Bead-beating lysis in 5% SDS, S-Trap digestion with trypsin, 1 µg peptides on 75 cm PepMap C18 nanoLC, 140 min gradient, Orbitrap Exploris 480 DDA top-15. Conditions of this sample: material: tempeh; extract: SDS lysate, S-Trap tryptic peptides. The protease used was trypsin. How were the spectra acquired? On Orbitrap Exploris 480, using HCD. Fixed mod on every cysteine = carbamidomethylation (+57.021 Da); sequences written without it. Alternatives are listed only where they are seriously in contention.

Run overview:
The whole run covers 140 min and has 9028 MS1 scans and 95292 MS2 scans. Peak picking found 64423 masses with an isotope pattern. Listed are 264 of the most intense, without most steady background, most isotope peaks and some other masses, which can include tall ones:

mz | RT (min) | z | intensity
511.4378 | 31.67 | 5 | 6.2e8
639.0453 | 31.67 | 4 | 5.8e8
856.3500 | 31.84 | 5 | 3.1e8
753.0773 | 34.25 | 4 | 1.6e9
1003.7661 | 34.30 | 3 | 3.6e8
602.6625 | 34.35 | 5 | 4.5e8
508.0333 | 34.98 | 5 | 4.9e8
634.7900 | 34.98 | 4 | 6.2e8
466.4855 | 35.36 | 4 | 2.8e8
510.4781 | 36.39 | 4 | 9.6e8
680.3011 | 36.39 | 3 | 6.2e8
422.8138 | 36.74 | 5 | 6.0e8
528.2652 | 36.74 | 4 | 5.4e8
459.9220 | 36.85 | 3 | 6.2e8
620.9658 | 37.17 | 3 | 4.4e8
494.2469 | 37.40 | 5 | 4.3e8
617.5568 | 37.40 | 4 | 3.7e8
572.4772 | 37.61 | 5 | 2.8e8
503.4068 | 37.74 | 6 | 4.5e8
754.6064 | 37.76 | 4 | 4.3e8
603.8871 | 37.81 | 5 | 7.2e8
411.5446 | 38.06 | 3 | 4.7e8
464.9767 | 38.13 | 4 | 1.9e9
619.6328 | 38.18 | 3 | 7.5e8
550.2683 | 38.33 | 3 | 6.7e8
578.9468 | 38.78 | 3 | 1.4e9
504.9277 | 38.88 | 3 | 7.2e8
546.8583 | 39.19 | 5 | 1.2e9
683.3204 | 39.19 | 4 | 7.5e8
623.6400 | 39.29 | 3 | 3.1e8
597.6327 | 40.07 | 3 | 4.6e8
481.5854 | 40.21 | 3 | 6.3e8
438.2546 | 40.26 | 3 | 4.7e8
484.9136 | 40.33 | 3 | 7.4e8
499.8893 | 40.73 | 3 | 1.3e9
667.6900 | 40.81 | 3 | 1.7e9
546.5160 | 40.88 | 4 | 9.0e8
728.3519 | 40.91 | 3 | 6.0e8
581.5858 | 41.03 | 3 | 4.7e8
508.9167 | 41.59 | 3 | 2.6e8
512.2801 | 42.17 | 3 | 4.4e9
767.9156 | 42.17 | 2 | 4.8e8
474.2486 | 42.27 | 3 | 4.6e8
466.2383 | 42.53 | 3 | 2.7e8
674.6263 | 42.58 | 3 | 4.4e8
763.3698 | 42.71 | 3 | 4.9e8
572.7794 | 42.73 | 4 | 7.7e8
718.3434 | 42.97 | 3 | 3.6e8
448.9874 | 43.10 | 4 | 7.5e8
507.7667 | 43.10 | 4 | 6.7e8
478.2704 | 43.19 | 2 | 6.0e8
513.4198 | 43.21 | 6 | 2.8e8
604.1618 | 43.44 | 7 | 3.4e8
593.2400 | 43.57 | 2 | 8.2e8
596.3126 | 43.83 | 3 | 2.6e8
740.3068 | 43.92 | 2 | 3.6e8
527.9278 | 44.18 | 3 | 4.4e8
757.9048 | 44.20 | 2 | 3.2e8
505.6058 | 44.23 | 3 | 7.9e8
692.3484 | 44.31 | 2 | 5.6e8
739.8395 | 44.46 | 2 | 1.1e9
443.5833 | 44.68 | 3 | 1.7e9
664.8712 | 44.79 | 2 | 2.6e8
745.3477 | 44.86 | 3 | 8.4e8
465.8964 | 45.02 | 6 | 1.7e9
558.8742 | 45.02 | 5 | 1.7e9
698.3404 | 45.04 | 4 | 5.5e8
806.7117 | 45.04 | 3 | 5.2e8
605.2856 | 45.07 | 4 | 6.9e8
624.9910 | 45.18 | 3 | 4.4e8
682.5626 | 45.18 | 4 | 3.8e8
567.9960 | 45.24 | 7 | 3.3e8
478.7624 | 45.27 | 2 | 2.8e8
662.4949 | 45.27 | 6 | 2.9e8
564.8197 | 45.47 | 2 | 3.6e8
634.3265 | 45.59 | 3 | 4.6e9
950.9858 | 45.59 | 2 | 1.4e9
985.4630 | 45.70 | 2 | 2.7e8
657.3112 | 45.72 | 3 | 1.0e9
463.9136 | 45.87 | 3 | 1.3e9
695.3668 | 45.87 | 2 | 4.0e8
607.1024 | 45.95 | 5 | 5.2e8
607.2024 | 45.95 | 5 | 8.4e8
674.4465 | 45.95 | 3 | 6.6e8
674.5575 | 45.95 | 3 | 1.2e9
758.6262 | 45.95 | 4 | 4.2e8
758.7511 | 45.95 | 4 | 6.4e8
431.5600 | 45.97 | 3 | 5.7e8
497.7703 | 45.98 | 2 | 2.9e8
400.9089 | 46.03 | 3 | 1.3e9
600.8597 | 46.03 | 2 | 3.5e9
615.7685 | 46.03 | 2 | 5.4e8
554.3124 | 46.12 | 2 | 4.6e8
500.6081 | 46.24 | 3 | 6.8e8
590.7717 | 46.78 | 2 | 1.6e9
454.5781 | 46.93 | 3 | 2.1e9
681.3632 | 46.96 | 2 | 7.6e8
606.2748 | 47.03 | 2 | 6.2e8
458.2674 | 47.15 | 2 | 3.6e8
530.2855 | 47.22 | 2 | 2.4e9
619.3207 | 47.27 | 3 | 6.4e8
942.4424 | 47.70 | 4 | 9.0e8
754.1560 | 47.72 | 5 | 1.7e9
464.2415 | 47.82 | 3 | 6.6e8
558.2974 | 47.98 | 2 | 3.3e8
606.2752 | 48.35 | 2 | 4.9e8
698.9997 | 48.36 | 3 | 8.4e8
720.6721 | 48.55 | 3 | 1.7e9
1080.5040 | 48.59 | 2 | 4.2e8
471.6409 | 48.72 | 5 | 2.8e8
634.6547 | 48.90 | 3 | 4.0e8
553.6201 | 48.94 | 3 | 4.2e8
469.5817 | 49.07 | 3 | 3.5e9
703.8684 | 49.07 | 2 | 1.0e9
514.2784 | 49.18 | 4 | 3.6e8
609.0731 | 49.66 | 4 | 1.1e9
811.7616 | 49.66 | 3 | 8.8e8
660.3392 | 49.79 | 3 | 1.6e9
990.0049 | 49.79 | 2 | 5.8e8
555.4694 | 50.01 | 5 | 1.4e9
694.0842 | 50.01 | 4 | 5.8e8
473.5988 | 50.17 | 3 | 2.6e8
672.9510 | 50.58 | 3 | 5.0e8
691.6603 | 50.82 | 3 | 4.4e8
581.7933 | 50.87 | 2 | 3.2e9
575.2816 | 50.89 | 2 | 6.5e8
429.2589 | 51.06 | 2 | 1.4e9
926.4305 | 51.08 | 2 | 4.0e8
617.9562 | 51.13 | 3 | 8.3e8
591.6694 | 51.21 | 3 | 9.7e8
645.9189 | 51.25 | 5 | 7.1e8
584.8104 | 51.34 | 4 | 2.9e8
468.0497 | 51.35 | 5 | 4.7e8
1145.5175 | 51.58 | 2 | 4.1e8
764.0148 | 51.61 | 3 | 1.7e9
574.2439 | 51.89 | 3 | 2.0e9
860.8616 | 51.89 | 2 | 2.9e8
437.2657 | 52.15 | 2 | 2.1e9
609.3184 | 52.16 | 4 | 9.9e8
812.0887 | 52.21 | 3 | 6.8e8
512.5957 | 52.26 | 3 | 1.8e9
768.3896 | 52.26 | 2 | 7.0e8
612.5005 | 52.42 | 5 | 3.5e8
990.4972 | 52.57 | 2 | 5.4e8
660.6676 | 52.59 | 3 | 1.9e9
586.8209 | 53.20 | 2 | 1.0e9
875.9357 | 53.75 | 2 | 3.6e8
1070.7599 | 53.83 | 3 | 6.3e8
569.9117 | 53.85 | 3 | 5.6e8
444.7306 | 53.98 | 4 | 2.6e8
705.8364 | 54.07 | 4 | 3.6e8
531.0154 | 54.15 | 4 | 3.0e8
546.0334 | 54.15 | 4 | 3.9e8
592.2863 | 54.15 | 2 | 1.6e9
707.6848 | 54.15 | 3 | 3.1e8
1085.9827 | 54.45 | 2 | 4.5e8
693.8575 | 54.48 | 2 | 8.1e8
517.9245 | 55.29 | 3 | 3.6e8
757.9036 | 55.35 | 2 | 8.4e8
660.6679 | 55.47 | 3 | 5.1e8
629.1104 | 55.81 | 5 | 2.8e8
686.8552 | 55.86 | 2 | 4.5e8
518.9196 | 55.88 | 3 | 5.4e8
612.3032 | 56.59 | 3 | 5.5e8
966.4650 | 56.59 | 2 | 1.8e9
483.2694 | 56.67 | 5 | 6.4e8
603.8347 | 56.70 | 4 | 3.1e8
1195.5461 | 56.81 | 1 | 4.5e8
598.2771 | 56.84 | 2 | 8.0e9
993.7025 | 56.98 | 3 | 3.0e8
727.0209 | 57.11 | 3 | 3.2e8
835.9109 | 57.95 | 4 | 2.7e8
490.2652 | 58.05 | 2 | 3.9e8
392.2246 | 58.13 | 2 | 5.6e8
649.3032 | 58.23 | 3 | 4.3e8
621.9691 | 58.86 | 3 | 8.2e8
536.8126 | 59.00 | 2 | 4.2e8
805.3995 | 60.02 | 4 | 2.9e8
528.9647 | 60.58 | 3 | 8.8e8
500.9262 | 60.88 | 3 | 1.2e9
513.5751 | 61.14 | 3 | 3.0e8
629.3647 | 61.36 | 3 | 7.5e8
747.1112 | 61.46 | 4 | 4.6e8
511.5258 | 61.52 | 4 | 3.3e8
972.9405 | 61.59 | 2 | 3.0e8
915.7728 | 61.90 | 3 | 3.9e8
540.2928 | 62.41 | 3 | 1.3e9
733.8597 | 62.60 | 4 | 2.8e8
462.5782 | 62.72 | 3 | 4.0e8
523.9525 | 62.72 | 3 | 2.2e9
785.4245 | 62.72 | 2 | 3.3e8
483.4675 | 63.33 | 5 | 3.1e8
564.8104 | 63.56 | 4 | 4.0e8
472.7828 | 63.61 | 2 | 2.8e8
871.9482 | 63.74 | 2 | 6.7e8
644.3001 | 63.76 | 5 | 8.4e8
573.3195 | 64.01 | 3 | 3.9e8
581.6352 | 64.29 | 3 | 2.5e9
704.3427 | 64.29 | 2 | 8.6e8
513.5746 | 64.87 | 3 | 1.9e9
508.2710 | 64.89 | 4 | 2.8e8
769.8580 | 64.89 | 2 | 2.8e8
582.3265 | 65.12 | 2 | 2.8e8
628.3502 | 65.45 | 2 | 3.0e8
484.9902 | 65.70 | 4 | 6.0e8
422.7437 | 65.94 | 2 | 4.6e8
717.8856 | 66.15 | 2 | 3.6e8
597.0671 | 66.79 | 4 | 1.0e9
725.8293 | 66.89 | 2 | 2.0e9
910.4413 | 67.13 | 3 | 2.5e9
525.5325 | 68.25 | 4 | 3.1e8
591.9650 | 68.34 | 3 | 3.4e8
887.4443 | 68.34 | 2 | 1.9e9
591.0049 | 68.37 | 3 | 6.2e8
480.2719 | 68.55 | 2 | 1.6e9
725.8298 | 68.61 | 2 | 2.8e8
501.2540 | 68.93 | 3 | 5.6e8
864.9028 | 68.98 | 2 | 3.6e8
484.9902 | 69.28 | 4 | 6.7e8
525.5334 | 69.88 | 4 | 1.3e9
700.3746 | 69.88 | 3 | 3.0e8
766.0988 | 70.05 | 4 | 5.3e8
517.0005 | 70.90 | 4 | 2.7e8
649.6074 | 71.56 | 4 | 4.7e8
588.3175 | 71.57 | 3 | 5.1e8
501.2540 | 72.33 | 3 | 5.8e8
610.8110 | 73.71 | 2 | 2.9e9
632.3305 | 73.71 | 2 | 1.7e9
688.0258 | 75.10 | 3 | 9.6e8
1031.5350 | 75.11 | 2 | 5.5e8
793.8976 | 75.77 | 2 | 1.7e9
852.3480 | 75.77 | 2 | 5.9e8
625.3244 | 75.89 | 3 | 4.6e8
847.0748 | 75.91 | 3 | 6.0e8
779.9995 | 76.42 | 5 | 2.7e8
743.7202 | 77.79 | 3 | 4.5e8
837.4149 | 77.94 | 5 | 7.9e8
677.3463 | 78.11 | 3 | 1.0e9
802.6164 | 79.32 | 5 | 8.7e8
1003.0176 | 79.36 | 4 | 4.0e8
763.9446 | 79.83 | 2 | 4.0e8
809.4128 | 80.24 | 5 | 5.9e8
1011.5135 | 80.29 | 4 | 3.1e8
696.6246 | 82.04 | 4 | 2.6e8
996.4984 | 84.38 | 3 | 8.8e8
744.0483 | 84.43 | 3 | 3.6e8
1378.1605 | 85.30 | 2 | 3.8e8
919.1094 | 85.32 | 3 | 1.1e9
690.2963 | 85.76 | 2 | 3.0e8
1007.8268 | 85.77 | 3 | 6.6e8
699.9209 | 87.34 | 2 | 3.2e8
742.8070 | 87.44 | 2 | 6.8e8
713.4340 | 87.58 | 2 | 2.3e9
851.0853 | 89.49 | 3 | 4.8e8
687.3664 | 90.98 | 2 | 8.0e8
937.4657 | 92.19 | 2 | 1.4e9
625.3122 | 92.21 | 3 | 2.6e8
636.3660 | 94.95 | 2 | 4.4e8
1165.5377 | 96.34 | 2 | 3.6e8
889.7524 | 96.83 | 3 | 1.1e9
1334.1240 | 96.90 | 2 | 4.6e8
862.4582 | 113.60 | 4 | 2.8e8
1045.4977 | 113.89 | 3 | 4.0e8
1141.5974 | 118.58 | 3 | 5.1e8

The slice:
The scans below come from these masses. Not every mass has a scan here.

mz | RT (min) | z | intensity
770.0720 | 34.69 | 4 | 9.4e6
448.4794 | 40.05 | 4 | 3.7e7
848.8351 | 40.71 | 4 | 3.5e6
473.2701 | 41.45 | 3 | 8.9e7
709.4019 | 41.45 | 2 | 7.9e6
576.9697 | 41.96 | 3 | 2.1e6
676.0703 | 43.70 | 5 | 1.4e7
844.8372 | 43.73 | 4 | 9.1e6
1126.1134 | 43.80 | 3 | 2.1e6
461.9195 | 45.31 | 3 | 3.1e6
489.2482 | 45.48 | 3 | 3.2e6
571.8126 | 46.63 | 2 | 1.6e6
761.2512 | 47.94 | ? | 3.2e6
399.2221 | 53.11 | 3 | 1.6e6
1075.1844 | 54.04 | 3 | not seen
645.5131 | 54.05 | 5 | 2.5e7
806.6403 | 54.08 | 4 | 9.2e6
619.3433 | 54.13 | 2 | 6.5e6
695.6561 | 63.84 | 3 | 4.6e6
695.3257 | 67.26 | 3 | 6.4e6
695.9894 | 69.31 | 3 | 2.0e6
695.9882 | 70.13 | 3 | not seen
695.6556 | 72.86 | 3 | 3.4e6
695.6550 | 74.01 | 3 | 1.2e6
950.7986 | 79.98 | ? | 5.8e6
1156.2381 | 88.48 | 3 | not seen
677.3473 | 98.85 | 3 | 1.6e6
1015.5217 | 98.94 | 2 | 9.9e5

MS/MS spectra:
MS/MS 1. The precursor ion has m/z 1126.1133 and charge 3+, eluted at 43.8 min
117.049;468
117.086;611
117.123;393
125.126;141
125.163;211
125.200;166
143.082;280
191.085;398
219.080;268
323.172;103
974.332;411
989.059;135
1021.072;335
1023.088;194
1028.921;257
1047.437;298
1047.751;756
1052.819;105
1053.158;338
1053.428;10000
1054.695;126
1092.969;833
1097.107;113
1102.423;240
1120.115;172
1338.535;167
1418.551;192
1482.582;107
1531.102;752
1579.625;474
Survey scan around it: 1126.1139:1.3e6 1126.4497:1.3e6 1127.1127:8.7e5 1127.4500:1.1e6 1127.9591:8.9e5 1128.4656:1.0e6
Peptide: SMPPQCSCEDIRLNSCHSDCKSCMCTR
Reliability: 0.90
Not ruled out: none close
Fragment ions: y25(3+) 1053.43, y17(2+) 1092.97, y24(2+) 1531.10, y25(2+) 1579.63, a2 191.09, y24(3+) 1021.07, b2 219.08, y8 1102.42, y22(2+) 1418.55, precursor-H2O(3+) 1120.12, y21(2+) 1338.54, y26(3+) 1097.11, y23(2+) 1482.58

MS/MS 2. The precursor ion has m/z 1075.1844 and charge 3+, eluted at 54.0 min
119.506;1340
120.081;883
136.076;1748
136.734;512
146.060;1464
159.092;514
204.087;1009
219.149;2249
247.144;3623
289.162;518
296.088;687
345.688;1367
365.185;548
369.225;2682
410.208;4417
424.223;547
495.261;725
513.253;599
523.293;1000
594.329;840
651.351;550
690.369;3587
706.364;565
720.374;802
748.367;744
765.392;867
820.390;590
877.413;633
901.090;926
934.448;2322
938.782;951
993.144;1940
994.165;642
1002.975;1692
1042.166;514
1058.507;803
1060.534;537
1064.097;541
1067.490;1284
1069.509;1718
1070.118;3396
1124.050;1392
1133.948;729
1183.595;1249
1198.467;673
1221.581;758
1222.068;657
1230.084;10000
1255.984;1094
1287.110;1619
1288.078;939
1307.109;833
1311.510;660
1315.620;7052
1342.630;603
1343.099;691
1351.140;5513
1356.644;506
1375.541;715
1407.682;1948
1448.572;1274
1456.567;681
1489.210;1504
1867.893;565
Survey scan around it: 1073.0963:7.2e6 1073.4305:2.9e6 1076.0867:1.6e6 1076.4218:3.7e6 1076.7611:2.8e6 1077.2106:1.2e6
Peptide: VFYLAGNPDIEHPETMQQQQQQKSHGGR
Reliability: 0.90
Not ruled out: none close
Fragment ions: y21(2+) 1230.08, y23(2+) 1315.62, y24(2+) 1351.14, b3 410.21, b2 247.14, y16(2+) 934.45, a2 219.15, y25(2+) 1407.68, y26(3+) 993.14, imm Y 136.08, precursor-NH3(3+) 1069.51, y17(2+) 1002.98, y22(2+) 1287.11, y26(2+) 1489.21, y19(2+) 1124.05, y18(2+) 1067.49, b4 523.29, y25(3+) 938.78, imm F 120.08, b7 765.39, b5 594.33, y23-NH3(2+) 1307.11, y18-H2O(2+) 1058.51, y21-NH3(2+) 1221.58, b7-NH3 748.37, int FYLA 495.26, y15-NH3(2+) 877.41, y24-NH3(2+) 1342.63, y5 513.25, y16 1867.89, b6 651.35, int FYL 424.22, y3 289.16, y27(3+) 1042.17, b12 1356.64

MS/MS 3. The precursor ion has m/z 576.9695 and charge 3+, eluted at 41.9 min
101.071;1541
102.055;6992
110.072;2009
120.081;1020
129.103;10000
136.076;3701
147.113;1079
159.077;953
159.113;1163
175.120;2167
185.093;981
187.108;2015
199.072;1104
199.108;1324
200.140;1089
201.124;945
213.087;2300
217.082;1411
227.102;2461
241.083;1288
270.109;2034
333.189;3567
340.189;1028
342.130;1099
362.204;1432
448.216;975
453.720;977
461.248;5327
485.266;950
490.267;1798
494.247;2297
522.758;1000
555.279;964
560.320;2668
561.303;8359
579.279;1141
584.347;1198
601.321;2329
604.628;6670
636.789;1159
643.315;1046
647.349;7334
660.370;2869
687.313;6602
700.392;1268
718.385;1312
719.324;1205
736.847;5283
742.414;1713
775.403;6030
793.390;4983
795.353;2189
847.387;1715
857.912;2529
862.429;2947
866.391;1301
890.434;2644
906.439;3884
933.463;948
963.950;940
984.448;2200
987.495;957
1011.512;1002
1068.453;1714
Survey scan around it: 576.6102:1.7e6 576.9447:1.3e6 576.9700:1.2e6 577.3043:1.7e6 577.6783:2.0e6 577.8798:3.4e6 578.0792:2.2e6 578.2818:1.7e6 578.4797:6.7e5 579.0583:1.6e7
Peptide: AKAVDVTGPDGASVQGTR
Reliability: 0.99
Not ruled out: none close
Fragment ions: y6 647.35, y8 775.40, y4 461.25, y3 333.19, y5 560.32, y9 890.43, y10(2+) 494.25, y1 175.12, int GPD 270.11, b8 742.41, imm Q 101.07, y7 718.39, b6 584.35, b2 200.14, b11 1011.51, y11(2+) 522.76, y10 987.50
Further peaks fit a co-eluting peptide: TKDYASEASDVAQNTK (3+, m/z 576.61): y1 147.11, y3 362.20, y4 490.27, y5 561.30, b5 579.28, y6 660.37, b7 795.35, y8 862.43, b8 866.39, y9 933.46, b10 1068.45

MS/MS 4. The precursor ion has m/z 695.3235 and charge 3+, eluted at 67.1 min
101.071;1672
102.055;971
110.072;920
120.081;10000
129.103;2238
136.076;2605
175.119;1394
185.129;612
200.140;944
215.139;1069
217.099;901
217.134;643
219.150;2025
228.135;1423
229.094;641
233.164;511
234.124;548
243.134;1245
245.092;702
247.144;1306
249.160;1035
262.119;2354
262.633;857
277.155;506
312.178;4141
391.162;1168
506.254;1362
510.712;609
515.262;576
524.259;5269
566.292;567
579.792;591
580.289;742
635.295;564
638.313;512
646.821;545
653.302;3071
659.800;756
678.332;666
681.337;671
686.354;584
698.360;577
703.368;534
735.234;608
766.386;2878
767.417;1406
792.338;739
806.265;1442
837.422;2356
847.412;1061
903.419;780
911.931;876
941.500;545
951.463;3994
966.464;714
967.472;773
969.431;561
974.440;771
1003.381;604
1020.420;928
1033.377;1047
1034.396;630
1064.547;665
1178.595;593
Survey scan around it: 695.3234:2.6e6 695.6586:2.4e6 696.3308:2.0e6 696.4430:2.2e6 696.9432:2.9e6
Peptide: FNECQLNNLNALEPDHR
Reliability: 0.99
Not ruled out: none close
Fragment ions: imm F 120.08, y4 524.26, y2 312.18, y8 951.46, y5 653.30, y6 766.39, y7 837.42, b2 262.12, imm Q 101.07, int LN 228.14, y1 175.12, int LE 243.13, b3 391.16, int LE-CO 215.14, y14(2+) 847.41, imm E 102.06, int LN-CO 200.14, b8 1020.42, imm H 110.07, y15(2+) 911.93, y4(2+) 262.63, y15-NH3(2+) 903.42, b6 792.34, b2-NH3 245.09, y9 1064.55, int NN 229.09, int AL 185.13, y10 1178.60, y5-H2O 635.30, a2 234.12, y11(2+) 646.82, y12(2+) 703.37, y11-NH3(2+) 638.31

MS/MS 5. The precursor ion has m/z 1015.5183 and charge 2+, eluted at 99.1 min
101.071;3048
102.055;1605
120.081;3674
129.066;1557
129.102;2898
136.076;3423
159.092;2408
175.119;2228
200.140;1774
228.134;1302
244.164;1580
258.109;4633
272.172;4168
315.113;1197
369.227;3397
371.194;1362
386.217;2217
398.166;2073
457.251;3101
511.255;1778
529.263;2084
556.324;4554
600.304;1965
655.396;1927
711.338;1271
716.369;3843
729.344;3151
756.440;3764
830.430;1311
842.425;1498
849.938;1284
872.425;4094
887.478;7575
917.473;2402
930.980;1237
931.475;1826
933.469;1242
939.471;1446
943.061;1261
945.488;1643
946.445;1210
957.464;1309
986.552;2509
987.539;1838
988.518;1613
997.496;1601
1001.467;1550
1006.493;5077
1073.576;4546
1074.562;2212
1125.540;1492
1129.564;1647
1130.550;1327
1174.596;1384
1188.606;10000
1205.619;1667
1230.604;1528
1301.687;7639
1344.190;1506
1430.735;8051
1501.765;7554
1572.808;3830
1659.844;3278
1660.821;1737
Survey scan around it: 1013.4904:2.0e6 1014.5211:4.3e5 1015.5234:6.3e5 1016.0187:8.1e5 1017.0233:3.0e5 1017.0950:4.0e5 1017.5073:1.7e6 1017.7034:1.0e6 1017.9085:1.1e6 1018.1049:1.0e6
Peptide: AGELSAAELDSVMTVVANPR
Reliability: 0.99
Not ruled out: none close
Fragment ions: y11 1188.61, y13 1430.74, y12 1301.69, y8 887.48, y14 1501.77, b3 258.11, y5 556.32, y10 1073.58, y2 272.17, y15 1572.81, y7 756.44, y16 1659.84, b8 729.34, y4 457.25, a2 101.07, y9 986.55, y1 175.12, y3 386.22, b6 529.26, b7 600.30, y6 655.40, b6-H2O 511.26, imm E 102.06, b2 129.07, b9 842.43, b12-H2O 1125.54, b4 371.19, y16(2+) 830.43, b10 957.46, b8-H2O 711.34

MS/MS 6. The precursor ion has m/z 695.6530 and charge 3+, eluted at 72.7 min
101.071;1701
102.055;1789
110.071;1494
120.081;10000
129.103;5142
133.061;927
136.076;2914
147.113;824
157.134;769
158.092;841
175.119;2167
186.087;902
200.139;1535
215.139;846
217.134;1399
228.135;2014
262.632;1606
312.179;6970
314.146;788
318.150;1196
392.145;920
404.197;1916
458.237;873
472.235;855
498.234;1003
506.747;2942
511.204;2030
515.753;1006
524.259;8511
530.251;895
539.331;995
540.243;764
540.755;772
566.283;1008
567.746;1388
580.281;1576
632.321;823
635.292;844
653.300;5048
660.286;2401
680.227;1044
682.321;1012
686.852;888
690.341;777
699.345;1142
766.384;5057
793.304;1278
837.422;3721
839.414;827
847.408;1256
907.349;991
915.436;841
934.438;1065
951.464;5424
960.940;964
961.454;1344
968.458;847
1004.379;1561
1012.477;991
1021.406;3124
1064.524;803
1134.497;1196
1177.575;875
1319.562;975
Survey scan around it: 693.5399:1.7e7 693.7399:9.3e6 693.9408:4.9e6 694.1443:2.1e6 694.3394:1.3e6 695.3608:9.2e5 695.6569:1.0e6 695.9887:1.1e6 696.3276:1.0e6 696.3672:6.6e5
Against scan 4, this peptide measures about 0.99 Da heavier. Shared peaks include scan 4's y2, y4, y4(2+), y5, y6, y7, y8 and y14(2+). Shifted by that mass: that scan's b3 to 392.15, b8 to 1021.41.
Peptide: FN[Deamidated]ECQLNNLNALEPDHR
Reliability: 0.98
Not ruled out: none close
Fragment ions: imm F 120.08, y4 524.26, y2 312.18, y8 951.46, y6 766.38, y5 653.30, y7 837.42, b8 1021.41, y1 175.12, int LN 228.14, imm E 102.06, imm Q 101.07, y4(2+) 262.63, b8-NH3 1004.38, int LN-CO 200.14, imm H 110.07, y14(2+) 847.41, y5-H2O(2+) 318.15, b9 1134.50, y8-NH3 934.44, b5 680.23, b11 1319.56, y16-NH3(2+) 960.94, b3 392.15, int NA 186.09, y5-H2O 635.29, y1-NH3 158.09

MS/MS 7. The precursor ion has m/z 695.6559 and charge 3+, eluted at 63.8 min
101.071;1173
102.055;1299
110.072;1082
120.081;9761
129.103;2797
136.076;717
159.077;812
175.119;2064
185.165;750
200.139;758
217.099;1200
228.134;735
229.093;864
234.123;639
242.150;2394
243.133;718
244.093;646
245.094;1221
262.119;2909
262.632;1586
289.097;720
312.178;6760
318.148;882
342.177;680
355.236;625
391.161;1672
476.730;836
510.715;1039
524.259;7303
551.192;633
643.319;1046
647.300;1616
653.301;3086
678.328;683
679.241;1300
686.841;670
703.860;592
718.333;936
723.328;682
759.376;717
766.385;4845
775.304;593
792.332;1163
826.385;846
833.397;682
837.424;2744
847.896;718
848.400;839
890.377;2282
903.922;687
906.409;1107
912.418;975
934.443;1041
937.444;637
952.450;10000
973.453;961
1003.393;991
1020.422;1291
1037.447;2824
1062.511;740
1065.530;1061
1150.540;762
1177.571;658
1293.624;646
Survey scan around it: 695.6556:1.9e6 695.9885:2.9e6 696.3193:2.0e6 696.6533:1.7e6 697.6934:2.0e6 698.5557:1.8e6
Same precursor as scan 6, but 9 min earlier. A modification may sit on another residue here, which would move the fragments between the two sites. The peaks in common include that scan's y1, y2, y4, y4(2+), y5, y6 and y7.
Peptide: FNECQLNNLN[Deamidated]ALEPDHR
Reliability: 0.99
Not ruled out: none close
Fragment ions: y8 952.45, imm F 120.08, y4 524.26, y2 312.18, y6 766.39, y5 653.30, b2 262.12, y7 837.42, int QL 242.15, y1 175.12, b3 391.16, y4(2+) 262.63, imm E 102.06, b8 1020.42, b2-NH3 245.09, imm Q 101.07, b6 792.33, imm H 110.07, y9 1065.53, y8-H2O 934.44, b8-NH3 1003.39, y15(2+) 912.42, y5-H2O(2+) 318.15, int NN 229.09, y14(2+) iso1 848.40, y8(2+) 476.73, int LN-CO 200.14, int LN 228.13, int CQ 289.10, int LE 243.13, y14(2+) 847.90, y13-NH3(2+) 759.38, int LNN 342.18, int NE 244.09, y11 1293.62, a2 234.12, b4 551.19, b6-NH3 775.30, y12(2+) 703.86

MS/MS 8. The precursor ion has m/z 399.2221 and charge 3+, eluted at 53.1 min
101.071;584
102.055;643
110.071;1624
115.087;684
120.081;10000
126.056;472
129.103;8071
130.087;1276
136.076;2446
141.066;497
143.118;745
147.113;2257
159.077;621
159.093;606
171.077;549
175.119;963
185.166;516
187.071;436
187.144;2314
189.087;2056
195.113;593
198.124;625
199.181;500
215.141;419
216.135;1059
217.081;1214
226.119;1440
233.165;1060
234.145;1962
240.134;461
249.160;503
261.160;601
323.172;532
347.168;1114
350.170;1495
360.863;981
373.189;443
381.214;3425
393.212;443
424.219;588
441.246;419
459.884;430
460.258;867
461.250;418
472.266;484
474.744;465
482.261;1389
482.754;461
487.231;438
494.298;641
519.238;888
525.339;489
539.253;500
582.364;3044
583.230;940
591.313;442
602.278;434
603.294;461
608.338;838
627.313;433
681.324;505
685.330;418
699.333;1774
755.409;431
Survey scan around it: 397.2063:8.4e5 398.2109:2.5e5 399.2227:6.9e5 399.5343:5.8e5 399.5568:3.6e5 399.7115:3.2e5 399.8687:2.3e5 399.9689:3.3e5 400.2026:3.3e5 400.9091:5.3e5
Peptide: SKPQFNIFSK
Reliability: 0.99
Not ruled out: none close
Fragment ions: imm F 120.08, y1-H2O 129.10, y3 381.21, y1 147.11, y2 234.15, y1-NH3 130.09, b2 216.14, y5 608.34, y4 494.30, b2-H2O 198.12, b4-NH3 424.22, imm Q 101.07, int PQF 373.19, y5-NH3 591.31, int PQFN 487.23, y6 755.41, b4 441.25, b6-NH3 685.33

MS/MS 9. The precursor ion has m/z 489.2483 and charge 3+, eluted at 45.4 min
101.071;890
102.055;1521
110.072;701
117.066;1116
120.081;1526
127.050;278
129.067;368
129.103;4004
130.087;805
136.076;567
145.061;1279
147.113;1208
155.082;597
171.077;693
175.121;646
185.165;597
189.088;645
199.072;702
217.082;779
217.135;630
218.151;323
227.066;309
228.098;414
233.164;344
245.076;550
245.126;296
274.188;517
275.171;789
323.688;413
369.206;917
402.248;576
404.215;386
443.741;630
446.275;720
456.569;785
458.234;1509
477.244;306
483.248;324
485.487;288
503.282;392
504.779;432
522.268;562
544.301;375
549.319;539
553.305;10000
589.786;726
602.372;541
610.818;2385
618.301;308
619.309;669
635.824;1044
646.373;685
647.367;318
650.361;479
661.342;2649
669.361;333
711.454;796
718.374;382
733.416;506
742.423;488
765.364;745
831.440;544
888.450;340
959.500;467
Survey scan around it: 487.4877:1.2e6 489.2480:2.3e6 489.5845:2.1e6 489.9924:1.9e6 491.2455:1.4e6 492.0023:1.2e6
Peptide: GSTDPTRTFVEGAK
Reliability: 0.99
Not ruled out: none close
Fragment ions: y10(2+) 553.31, y1-H2O 129.10, y12(2+) 661.34, y11(2+) 610.82, imm F 120.08, imm E 102.06, b2 145.06, y1 147.11, a2 117.07, int GA-CO 101.07, y1-NH3 130.09, y3 275.17, int TD 217.08, int TD-H2O 199.07, int ST-H2O 171.08, int ST 189.09, y9(2+) 504.78, b3-H2O 228.10, y5 503.28, y4 404.22, y10-H2O(2+) 544.30, int GA 129.07, precursor-H2O(3+) 483.25, y2 218.15, b2-H2O 127.05

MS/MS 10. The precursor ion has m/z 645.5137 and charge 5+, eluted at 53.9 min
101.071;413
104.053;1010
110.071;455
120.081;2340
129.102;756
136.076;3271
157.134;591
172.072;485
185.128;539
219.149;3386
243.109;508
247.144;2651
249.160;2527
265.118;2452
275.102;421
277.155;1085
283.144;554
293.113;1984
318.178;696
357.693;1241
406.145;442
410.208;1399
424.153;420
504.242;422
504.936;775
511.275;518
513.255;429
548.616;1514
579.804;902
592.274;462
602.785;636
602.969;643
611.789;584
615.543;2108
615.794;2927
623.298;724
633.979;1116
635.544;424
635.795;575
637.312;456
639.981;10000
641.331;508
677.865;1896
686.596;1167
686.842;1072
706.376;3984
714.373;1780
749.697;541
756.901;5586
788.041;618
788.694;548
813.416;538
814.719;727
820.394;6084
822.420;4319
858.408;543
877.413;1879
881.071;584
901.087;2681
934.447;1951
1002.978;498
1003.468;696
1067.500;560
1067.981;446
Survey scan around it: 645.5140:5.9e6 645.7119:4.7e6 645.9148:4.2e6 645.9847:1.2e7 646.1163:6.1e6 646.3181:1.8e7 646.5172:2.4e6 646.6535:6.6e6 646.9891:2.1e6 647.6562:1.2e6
Same neutral mass as scan 2, at another charge and at about the same time. Shared peaks include scan 2's b2, b3, y5, y16(2+), y17(2+) and y18(2+).
Peptide: VFYLAGNPDIEHPETMQQQQQQKSHGGR
Reliability: 0.90
Not ruled out: none close
Fragment ions: y21(3+) 820.39, a2 219.15, imm Y 136.08, y24(3+) 901.09, b2 247.14, imm F 120.08, y16(2+) 934.45, y23(3+) 877.41, b3 410.21, imm M 104.05, y16(3+) 623.30, y20(3+) 788.04, y18(2+) 1067.50, y22(3+) 858.41, y19(3+) 749.70, int AGN 243.11, y11(2+) 641.33, y17(2+) 1002.98, int PDIEH 592.27, imm H 110.07, y5 513.26, imm Q 101.07

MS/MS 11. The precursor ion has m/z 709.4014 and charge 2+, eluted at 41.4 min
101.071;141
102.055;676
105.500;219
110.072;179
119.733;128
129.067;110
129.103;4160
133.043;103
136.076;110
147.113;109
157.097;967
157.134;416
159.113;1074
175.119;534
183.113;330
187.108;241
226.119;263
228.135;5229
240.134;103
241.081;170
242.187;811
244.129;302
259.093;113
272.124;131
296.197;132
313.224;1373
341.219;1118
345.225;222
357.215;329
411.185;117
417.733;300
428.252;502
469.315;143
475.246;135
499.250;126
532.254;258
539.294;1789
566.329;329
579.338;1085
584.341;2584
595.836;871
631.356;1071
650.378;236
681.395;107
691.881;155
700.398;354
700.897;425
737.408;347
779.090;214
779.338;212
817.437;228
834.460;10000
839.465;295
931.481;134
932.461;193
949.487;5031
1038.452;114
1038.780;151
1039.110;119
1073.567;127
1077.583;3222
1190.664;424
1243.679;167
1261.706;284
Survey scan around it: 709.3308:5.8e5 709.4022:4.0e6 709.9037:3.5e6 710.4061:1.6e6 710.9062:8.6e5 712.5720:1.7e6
Peptide: GVAIKDPSAPHGLR
Reliability: 0.99
Not ruled out: none close
Fragment ions: y8 834.46, b3 228.14, y9 949.49, a2 129.10, y10 1077.58, b6 584.34, y10(2+) 539.29, a4 313.22, b4 341.22, y5 579.34, y12(2+) 631.36, b2 157.10, y11(2+) 595.84, int IK 242.19, y1 175.12, int AIKD 428.25, precursor-H2O(2+) iso1 700.90, y11 1190.66, precursor-H2O(2+) 700.40, y7 737.41, int IKD 357.22, b6-H2O 566.33, int KD 244.13, y8(2+) 417.73, b9 839.47, y12 1261.71, y6 650.38, y8-NH3 817.44, y3 345.23, y9-NH3 932.46, imm H 110.07, b13 1243.68, b5 469.32, y9(2+) 475.25, y9-H2O 931.48, b11 1073.57, b7 681.40

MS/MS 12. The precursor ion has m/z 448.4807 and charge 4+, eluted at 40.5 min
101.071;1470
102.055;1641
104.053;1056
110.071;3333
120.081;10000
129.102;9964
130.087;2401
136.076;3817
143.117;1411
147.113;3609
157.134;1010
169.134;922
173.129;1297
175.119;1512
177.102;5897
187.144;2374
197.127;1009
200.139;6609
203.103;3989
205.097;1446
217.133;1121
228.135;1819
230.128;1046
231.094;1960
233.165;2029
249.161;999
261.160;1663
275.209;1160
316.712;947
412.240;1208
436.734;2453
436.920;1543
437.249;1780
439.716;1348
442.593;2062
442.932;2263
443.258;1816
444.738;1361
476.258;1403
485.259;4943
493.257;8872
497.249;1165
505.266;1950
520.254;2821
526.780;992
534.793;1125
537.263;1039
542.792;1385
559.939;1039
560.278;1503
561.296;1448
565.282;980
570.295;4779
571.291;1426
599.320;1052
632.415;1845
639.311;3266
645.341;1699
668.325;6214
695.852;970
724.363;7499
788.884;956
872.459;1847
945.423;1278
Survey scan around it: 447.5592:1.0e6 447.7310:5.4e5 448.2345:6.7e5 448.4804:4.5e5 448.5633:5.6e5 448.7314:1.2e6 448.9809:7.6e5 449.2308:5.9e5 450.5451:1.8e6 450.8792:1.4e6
Peptide: LTEGLGFKHDQESTTK
Reliability: 0.99
Not ruled out: none close
Fragment ions: imm F 120.08, y1-H2O 129.10, y13(2+) 724.36, y1 147.11, imm H 110.07, y11(2+) 639.31, y1-NH3 130.09, a2 187.14, int GLG 228.14, imm E 102.06, y15(3+) iso1 560.28, imm Q 101.07, y8 945.42, y15(3+) 559.94, y9(2+) 537.26, b2-H2O 197.13, y5 565.28, y12(2+) 695.85, y14(2+) 788.88

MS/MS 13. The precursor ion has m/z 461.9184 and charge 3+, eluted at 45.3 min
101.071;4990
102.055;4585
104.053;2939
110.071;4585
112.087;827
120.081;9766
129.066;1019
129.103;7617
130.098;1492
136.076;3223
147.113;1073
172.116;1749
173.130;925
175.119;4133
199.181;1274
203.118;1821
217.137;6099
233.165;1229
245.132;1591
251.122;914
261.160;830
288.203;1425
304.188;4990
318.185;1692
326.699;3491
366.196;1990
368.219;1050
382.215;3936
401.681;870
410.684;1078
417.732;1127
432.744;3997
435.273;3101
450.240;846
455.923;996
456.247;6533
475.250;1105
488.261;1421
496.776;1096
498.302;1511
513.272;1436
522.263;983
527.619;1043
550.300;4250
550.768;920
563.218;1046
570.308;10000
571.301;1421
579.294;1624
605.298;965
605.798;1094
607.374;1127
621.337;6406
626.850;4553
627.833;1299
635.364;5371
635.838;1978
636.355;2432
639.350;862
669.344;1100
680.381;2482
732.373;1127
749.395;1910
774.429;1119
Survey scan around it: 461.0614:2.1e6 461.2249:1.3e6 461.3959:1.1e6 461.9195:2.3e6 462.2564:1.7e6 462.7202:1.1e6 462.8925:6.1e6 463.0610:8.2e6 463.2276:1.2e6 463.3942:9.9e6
Peptide: LIRDHQADFLR
Reliability: 0.90
Not ruled out: none close
Fragment ions: imm F 120.08, precursor-NH3(3+) 456.25, y5 621.34, b5 635.36, imm Q 101.07, imm H 110.07, y4 550.30, y1 175.12, b6(2+) 382.22, y3 435.27, y6-H2O(2+) 366.20, y10(2+) 635.84, y6 749.40, b5(2+) 318.19, y9(2+) 579.29, b4 498.30, y2 288.20, a2 199.18, int FL-CO 233.17, b7(2+) 417.73, y6-NH3 732.37, b8(2+) 475.25, precursor-H2O(3+) 455.92, int FL 261.16, imm R-NH3 112.09

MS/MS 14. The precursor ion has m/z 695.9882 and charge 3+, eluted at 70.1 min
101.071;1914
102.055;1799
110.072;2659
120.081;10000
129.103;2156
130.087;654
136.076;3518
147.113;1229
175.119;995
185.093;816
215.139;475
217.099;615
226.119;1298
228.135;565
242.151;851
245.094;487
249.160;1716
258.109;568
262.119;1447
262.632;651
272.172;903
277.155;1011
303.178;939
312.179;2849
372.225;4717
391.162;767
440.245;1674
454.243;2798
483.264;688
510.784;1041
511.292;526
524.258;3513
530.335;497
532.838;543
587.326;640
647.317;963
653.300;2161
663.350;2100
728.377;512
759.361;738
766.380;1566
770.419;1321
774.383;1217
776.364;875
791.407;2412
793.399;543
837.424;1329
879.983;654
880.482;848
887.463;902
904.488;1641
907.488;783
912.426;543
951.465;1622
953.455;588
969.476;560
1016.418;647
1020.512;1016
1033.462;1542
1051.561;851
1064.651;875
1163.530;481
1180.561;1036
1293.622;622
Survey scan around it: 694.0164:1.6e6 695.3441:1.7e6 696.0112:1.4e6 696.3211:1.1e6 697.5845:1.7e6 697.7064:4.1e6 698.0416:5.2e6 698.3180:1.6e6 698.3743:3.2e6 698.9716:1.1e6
Peptide: FNECQLN[Deamidated]NLNALEPDHR with an M+1 precursor
Reliability: 0.90
Not ruled out: none close
Fragment ions: imm F 120.08, y4 524.26, y2 312.18, imm H 110.07, y5 653.30, imm Q 101.07, imm E 102.06, y8 951.47, y6 766.38, b2 262.12, y7 837.42, y1 175.12, y11(2+) 647.32, b3 391.16, y4(2+) 262.63, y11 1293.62, y15(2+) 912.43, b2-NH3 245.09

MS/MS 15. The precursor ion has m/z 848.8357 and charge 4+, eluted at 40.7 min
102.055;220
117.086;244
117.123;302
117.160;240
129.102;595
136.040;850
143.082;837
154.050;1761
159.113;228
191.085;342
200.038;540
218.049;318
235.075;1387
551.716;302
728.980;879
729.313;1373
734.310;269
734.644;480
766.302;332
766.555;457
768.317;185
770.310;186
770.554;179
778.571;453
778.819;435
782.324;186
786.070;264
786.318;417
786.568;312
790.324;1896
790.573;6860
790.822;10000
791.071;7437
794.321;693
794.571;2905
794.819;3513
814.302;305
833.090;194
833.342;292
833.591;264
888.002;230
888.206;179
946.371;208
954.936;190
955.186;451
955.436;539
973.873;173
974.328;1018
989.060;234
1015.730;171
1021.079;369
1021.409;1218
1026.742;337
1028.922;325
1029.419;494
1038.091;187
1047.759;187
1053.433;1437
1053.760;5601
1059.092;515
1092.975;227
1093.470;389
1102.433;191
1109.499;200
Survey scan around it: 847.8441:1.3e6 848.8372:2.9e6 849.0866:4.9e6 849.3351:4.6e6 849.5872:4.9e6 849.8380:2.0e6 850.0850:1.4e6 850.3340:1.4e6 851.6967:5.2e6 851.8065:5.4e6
Relative to scan 1, this peptide measures about 16.00 Da heavier. The peaks in common include scan 1's y8, y17(2+), y24(3+) and y25(3+). Shifted by that mass: that scan's b2 to 235.08.
Peptide: SM[Oxidation]PPQCSCEDIRLNSCHSDCKSCMCTR
Reliability: 0.60
Not ruled out: none close
Fragment ions: y25(4+) iso2 790.82, y25(4+) iso3 791.07, y25(4+) iso1 790.57, y25(4+) 790.32, y25(3+) 1053.43, b2 235.08, y17(3+) iso1 729.31, y24(3+) iso1 1021.41, y17(3+) 728.98, y17(2+) iso1 1093.47, y24(3+) 1021.08, y6 814.30, y8(2+) 551.72, y17(2+) 1092.98, imm E 102.06, y8 1102.43

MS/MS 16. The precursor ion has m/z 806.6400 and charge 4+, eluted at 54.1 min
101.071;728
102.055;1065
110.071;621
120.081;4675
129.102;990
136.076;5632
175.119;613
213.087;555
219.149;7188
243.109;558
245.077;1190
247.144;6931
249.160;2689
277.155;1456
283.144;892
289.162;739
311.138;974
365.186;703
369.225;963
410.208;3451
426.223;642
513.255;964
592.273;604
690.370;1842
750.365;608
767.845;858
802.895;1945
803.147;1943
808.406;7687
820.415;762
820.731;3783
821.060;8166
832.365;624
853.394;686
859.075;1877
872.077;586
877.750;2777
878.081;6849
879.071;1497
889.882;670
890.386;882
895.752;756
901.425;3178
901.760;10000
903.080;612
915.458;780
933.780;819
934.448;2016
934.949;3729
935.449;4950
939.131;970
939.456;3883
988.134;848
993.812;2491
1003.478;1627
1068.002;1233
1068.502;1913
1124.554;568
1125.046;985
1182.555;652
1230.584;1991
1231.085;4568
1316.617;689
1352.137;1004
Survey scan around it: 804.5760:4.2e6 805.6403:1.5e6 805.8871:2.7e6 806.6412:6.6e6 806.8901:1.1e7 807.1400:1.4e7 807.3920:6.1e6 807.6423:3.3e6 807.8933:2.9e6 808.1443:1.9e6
Same neutral mass as scan 2, at another charge and at about the same time. Recurring here: that scan's b2, b3, y3, y5 and y16(2+).
Peptide: VFYLAGNPDIEHPETMQQQQQQKSHGGR
Reliability: 0.90
Not ruled out: none close
Fragment ions: a2 219.15, b2 247.14, imm Y 136.08, y16(2+) iso2 935.45, imm F 120.08, y16(2+) iso1 934.95, b3 410.21, y16(2+) 934.45, imm E 102.06, y5 513.26, y3 289.16, imm Q 101.07, y4 426.22, imm H 110.07, y1 175.12, int PDIEH 592.27, int AGN 243.11

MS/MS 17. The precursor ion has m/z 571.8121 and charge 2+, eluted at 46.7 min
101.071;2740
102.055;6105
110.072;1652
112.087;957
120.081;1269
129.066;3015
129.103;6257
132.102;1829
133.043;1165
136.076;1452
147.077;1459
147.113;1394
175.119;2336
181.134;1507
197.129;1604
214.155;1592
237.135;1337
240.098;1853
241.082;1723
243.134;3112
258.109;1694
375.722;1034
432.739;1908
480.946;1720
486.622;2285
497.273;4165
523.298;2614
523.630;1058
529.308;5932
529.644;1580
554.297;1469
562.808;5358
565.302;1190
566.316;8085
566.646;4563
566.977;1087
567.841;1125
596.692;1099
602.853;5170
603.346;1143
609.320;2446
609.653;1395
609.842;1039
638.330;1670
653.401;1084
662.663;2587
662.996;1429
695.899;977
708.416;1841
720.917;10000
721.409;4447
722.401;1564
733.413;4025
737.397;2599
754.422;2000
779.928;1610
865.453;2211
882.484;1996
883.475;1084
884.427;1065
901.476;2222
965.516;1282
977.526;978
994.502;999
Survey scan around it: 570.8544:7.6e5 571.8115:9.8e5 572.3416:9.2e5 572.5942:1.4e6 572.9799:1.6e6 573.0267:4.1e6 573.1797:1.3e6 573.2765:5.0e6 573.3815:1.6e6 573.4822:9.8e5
Peptide: QIERQVQEL
Reliability: 0.98
Not ruled out: none close
Fragment ions: imm E 102.06, precursor-H2O(2+) 562.81, y2-H2O 243.13, a1 101.07, b6-NH3 737.40, y7 901.48, b7-NH3 865.45, b6 754.42, b7 882.48, b7-H2O(2+) 432.74, y1 132.10, b5-NH3 638.33, a2 214.16, y7-H2O 883.48, b8-NH3 994.50, imm R-NH3 112.09

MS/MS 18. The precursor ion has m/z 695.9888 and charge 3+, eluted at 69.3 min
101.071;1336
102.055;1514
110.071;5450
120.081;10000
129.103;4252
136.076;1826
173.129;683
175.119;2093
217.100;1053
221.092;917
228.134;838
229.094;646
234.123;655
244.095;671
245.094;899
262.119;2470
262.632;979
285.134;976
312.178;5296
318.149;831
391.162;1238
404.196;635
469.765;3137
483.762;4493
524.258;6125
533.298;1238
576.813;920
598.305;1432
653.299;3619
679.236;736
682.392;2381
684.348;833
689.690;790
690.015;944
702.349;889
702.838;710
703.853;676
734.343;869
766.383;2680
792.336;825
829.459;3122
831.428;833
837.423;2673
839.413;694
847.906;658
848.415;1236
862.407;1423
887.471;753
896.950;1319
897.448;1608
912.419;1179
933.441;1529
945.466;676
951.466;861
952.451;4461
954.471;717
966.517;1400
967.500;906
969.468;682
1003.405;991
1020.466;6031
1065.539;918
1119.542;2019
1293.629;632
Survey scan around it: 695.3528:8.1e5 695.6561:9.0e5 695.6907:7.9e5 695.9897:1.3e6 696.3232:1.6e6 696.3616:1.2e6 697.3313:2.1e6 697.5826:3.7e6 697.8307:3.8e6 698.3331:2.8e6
Peptide: FNECQLNNLN[Deamidated]ALEPDHR with an M+1 precursor
Reliability: 0.90
Not ruled out: none close
Fragment ions: imm F 120.08, y4 524.26, imm H 110.07, y2 312.18, y8 952.45, y5 653.30, y6 766.38, y7 837.42, b2 262.12, y1 175.12, imm E 102.06, imm Q 101.07, b3 391.16, y14(2+) iso1 848.42, y15(2+) 912.42, b8-NH3 1003.41, y4(2+) 262.63, y9 1065.54, b2-NH3 245.09, int LN 228.13, y5-H2O(2+) 318.15, b6 792.34, y12(2+) 703.85, int NE 244.10, y14(2+) 847.91, a2 234.12, int NN 229.09, y11 1293.63

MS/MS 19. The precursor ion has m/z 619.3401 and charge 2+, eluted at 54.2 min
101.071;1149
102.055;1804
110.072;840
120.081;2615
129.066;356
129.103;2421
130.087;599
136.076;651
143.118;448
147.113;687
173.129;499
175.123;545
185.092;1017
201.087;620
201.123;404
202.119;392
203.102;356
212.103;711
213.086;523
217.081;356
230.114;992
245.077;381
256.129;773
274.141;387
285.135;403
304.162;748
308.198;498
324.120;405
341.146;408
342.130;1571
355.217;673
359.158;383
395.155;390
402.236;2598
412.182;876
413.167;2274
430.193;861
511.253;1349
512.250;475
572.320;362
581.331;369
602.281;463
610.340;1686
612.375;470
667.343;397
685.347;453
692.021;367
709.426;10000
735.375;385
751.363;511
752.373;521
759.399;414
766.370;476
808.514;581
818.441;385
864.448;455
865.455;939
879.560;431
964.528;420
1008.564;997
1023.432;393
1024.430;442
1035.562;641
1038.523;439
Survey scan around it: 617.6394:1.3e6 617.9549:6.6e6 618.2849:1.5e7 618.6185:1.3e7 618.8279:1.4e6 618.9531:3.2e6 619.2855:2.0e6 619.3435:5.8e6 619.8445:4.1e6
Peptide: QTEAVPPIPSAK
Reliability: 0.90
Not ruled out: none close
Fragment ions: y7 709.43, y4 402.24, y1-H2O 129.10, b4-NH3 413.17, imm E 102.06, precursor-H2O(2+) 610.34, b3-NH3 342.13, b5-H2O 511.25, a1 101.07, int PS 185.09, b2 230.11, b4-H2O 412.18, b4 430.19, int PSA 256.13, b2-H2O 212.10, y1 147.11, y7(2+) 355.22, int EA 201.09, y1-NH3 130.09, b2-NH3 213.09, int PPI 308.20, y6 612.38, b3-H2O 341.15, y2-NH3 201.12, a2 202.12, b8-H2O 818.44, b3 359.16

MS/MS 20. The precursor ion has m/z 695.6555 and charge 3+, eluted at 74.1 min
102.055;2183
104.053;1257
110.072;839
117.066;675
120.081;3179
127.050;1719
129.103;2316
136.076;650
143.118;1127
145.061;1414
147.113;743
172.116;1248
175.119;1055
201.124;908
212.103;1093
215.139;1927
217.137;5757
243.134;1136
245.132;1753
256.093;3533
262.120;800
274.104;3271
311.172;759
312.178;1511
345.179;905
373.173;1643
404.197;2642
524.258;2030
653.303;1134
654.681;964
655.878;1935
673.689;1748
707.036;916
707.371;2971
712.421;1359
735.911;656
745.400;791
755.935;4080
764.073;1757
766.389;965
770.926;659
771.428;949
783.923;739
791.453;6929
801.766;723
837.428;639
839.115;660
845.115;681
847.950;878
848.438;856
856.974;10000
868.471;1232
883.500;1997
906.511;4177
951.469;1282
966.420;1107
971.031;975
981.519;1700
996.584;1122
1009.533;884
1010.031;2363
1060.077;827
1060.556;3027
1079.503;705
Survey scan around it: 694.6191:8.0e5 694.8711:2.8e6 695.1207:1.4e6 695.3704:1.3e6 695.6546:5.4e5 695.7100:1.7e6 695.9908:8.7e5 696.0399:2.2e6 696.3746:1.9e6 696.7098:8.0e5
Peptide: FNECQLN[Deamidated]NLNALEPDHR
Reliability: 0.40
Not ruled out: FNECQLNN[Deamidated]LNALEPDHR (0.30); FNECQ[Deamidated]LNNLNALEPDHR (0.10)
The site of the modification is ambiguous.
Fragment ions (best match): imm F 120.08, imm E 102.06, y4 524.26, y2 312.18, y8 951.47, y5 653.30, y1 175.12, y6 766.39, imm H 110.07, b2 262.12, y7 837.43

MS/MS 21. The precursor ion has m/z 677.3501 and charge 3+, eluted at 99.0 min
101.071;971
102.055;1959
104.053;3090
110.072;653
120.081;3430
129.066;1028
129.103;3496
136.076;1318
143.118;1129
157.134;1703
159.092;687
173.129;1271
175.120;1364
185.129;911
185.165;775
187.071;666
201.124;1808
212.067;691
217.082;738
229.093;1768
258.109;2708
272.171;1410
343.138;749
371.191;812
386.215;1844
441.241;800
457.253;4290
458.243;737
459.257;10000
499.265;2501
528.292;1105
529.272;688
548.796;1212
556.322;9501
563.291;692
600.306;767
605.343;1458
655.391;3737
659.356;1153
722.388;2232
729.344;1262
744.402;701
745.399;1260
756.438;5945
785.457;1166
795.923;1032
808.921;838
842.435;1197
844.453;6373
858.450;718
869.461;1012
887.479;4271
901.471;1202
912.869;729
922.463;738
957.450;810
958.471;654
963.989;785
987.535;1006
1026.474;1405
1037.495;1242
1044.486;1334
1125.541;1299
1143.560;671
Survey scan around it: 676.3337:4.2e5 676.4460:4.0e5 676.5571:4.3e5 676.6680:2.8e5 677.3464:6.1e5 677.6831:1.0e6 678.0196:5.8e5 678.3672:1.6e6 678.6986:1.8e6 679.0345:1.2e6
The same neutral mass as scan 5, at another charge and at about the same time. Recurring here: scan 5's y1, y2, y3, y4, y5, y6, y7 and y8.
Peptide: AGELSAAELDSVMTVVANPR
Reliability: 0.99
Not ruled out: none close
Fragment ions: y5 556.32, y7 756.44, y4 457.25, y8 887.48, y6 655.39, imm M 104.05, b3 258.11, imm E 102.06, y3 386.22, int LS 201.12, y2 272.17, b11-H2O 1026.47, y1 175.12, b11 1044.49, b12-H2O 1125.54, int LS-CO 173.13, b8 729.34, b9 842.44, y10-H2O(2+) 528.29, b2 129.07, y8-H2O 869.46, a2 101.07, b4 371.19, b10 957.45, b7 600.31, b12 1143.56, int GE 187.07

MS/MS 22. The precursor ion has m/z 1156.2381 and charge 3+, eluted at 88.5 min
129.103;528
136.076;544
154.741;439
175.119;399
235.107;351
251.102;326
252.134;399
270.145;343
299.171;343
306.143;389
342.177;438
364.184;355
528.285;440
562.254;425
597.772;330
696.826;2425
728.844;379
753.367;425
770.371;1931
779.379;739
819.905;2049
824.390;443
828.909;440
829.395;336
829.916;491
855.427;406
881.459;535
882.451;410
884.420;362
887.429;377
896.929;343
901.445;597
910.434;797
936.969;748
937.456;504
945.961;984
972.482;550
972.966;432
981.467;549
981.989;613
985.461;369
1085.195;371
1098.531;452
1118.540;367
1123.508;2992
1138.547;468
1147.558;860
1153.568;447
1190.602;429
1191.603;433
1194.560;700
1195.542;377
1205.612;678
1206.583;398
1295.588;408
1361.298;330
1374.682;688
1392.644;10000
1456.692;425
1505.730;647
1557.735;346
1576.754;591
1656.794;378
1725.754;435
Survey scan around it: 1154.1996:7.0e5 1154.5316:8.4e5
Peptide: SYITGYQATKDDLTVYAALPTAPSDEYGNVSR
Reliability: 0.90
Not ruled out: none close
Fragment ions: y13 1392.64, y10 1123.51, y13(2+) 696.83, b15-H2O(2+) 819.91, b14-H2O(2+) 770.37, b17(2+) 945.96, b16(2+) 910.43, b17-H2O(2+) 936.97, b14(2+) 779.38, y11 1194.56, y14 1505.73, b16-H2O(2+) 901.45, y15 1576.75, b18-H2O(2+) 972.48, b18(2+) 981.47, imm Y 136.08, b17-NH3(2+) 937.46, y7 824.39, b15(2+) 828.91, b18-NH3(2+) 972.97, y10(2+) 562.25, b13 1456.69, y14(2+) 753.37, y12 1295.59, y1 175.12, int PTA-H2O 252.13, int YAA 306.14, b13(2+) 728.84, b15 1656.79, b9 985.46, b8 884.42, b3 364.18, int YA 235.11, b14 1557.74, y17-H2O(2+) 896.93, int PTA 270.15, y11(2+) 597.77, b2 251.10

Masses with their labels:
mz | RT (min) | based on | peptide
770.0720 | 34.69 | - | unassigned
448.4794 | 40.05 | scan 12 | LTEGLGFKHDQESTTK
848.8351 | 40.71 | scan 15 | SM[Oxidation]PPQCSCEDIRLNSCHSDCKSCMCTR (uncertain)
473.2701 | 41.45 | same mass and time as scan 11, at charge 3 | GVAIKDPSAPHGLR
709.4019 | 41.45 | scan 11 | GVAIKDPSAPHGLR
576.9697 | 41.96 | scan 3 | AKAVDVTGPDGASVQGTR
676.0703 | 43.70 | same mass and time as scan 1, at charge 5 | SMPPQCSCEDIRLNSCHSDCKSCMCTR
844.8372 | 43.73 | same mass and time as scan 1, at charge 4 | SMPPQCSCEDIRLNSCHSDCKSCMCTR
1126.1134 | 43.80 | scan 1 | SMPPQCSCEDIRLNSCHSDCKSCMCTR
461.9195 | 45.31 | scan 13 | LIRDHQADFLR
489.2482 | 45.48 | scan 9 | GSTDPTRTFVEGAK
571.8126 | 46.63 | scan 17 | QIERQVQEL
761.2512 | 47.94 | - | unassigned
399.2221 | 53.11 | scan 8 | SKPQFNIFSK
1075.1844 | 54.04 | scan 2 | VFYLAGNPDIEHPETMQQQQQQKSHGGR
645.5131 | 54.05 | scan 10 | VFYLAGNPDIEHPETMQQQQQQKSHGGR
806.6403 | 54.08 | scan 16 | VFYLAGNPDIEHPETMQQQQQQKSHGGR
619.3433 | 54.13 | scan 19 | QTEAVPPIPSAK
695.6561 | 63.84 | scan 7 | FNECQLNNLN[Deamidated]ALEPDHR
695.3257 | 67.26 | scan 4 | FNECQLNNLNALEPDHR
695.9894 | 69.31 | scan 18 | FNECQLNNLN[Deamidated]ALEPDHR with an M+1 precursor
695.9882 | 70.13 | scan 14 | FNECQLN[Deamidated]NLNALEPDHR with an M+1 precursor
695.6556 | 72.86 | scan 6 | FN[Deamidated]ECQLNNLNALEPDHR
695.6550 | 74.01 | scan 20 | FNECQLN[Deamidated]NLNALEPDHR (only a guess)
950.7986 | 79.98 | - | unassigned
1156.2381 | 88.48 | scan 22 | SYITGYQATKDDLTVYAALPTAPSDEYGNVSR
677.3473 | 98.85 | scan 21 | AGELSAAELDSVMTVVANPR
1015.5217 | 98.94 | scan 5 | AGELSAAELDSVMTVVANPR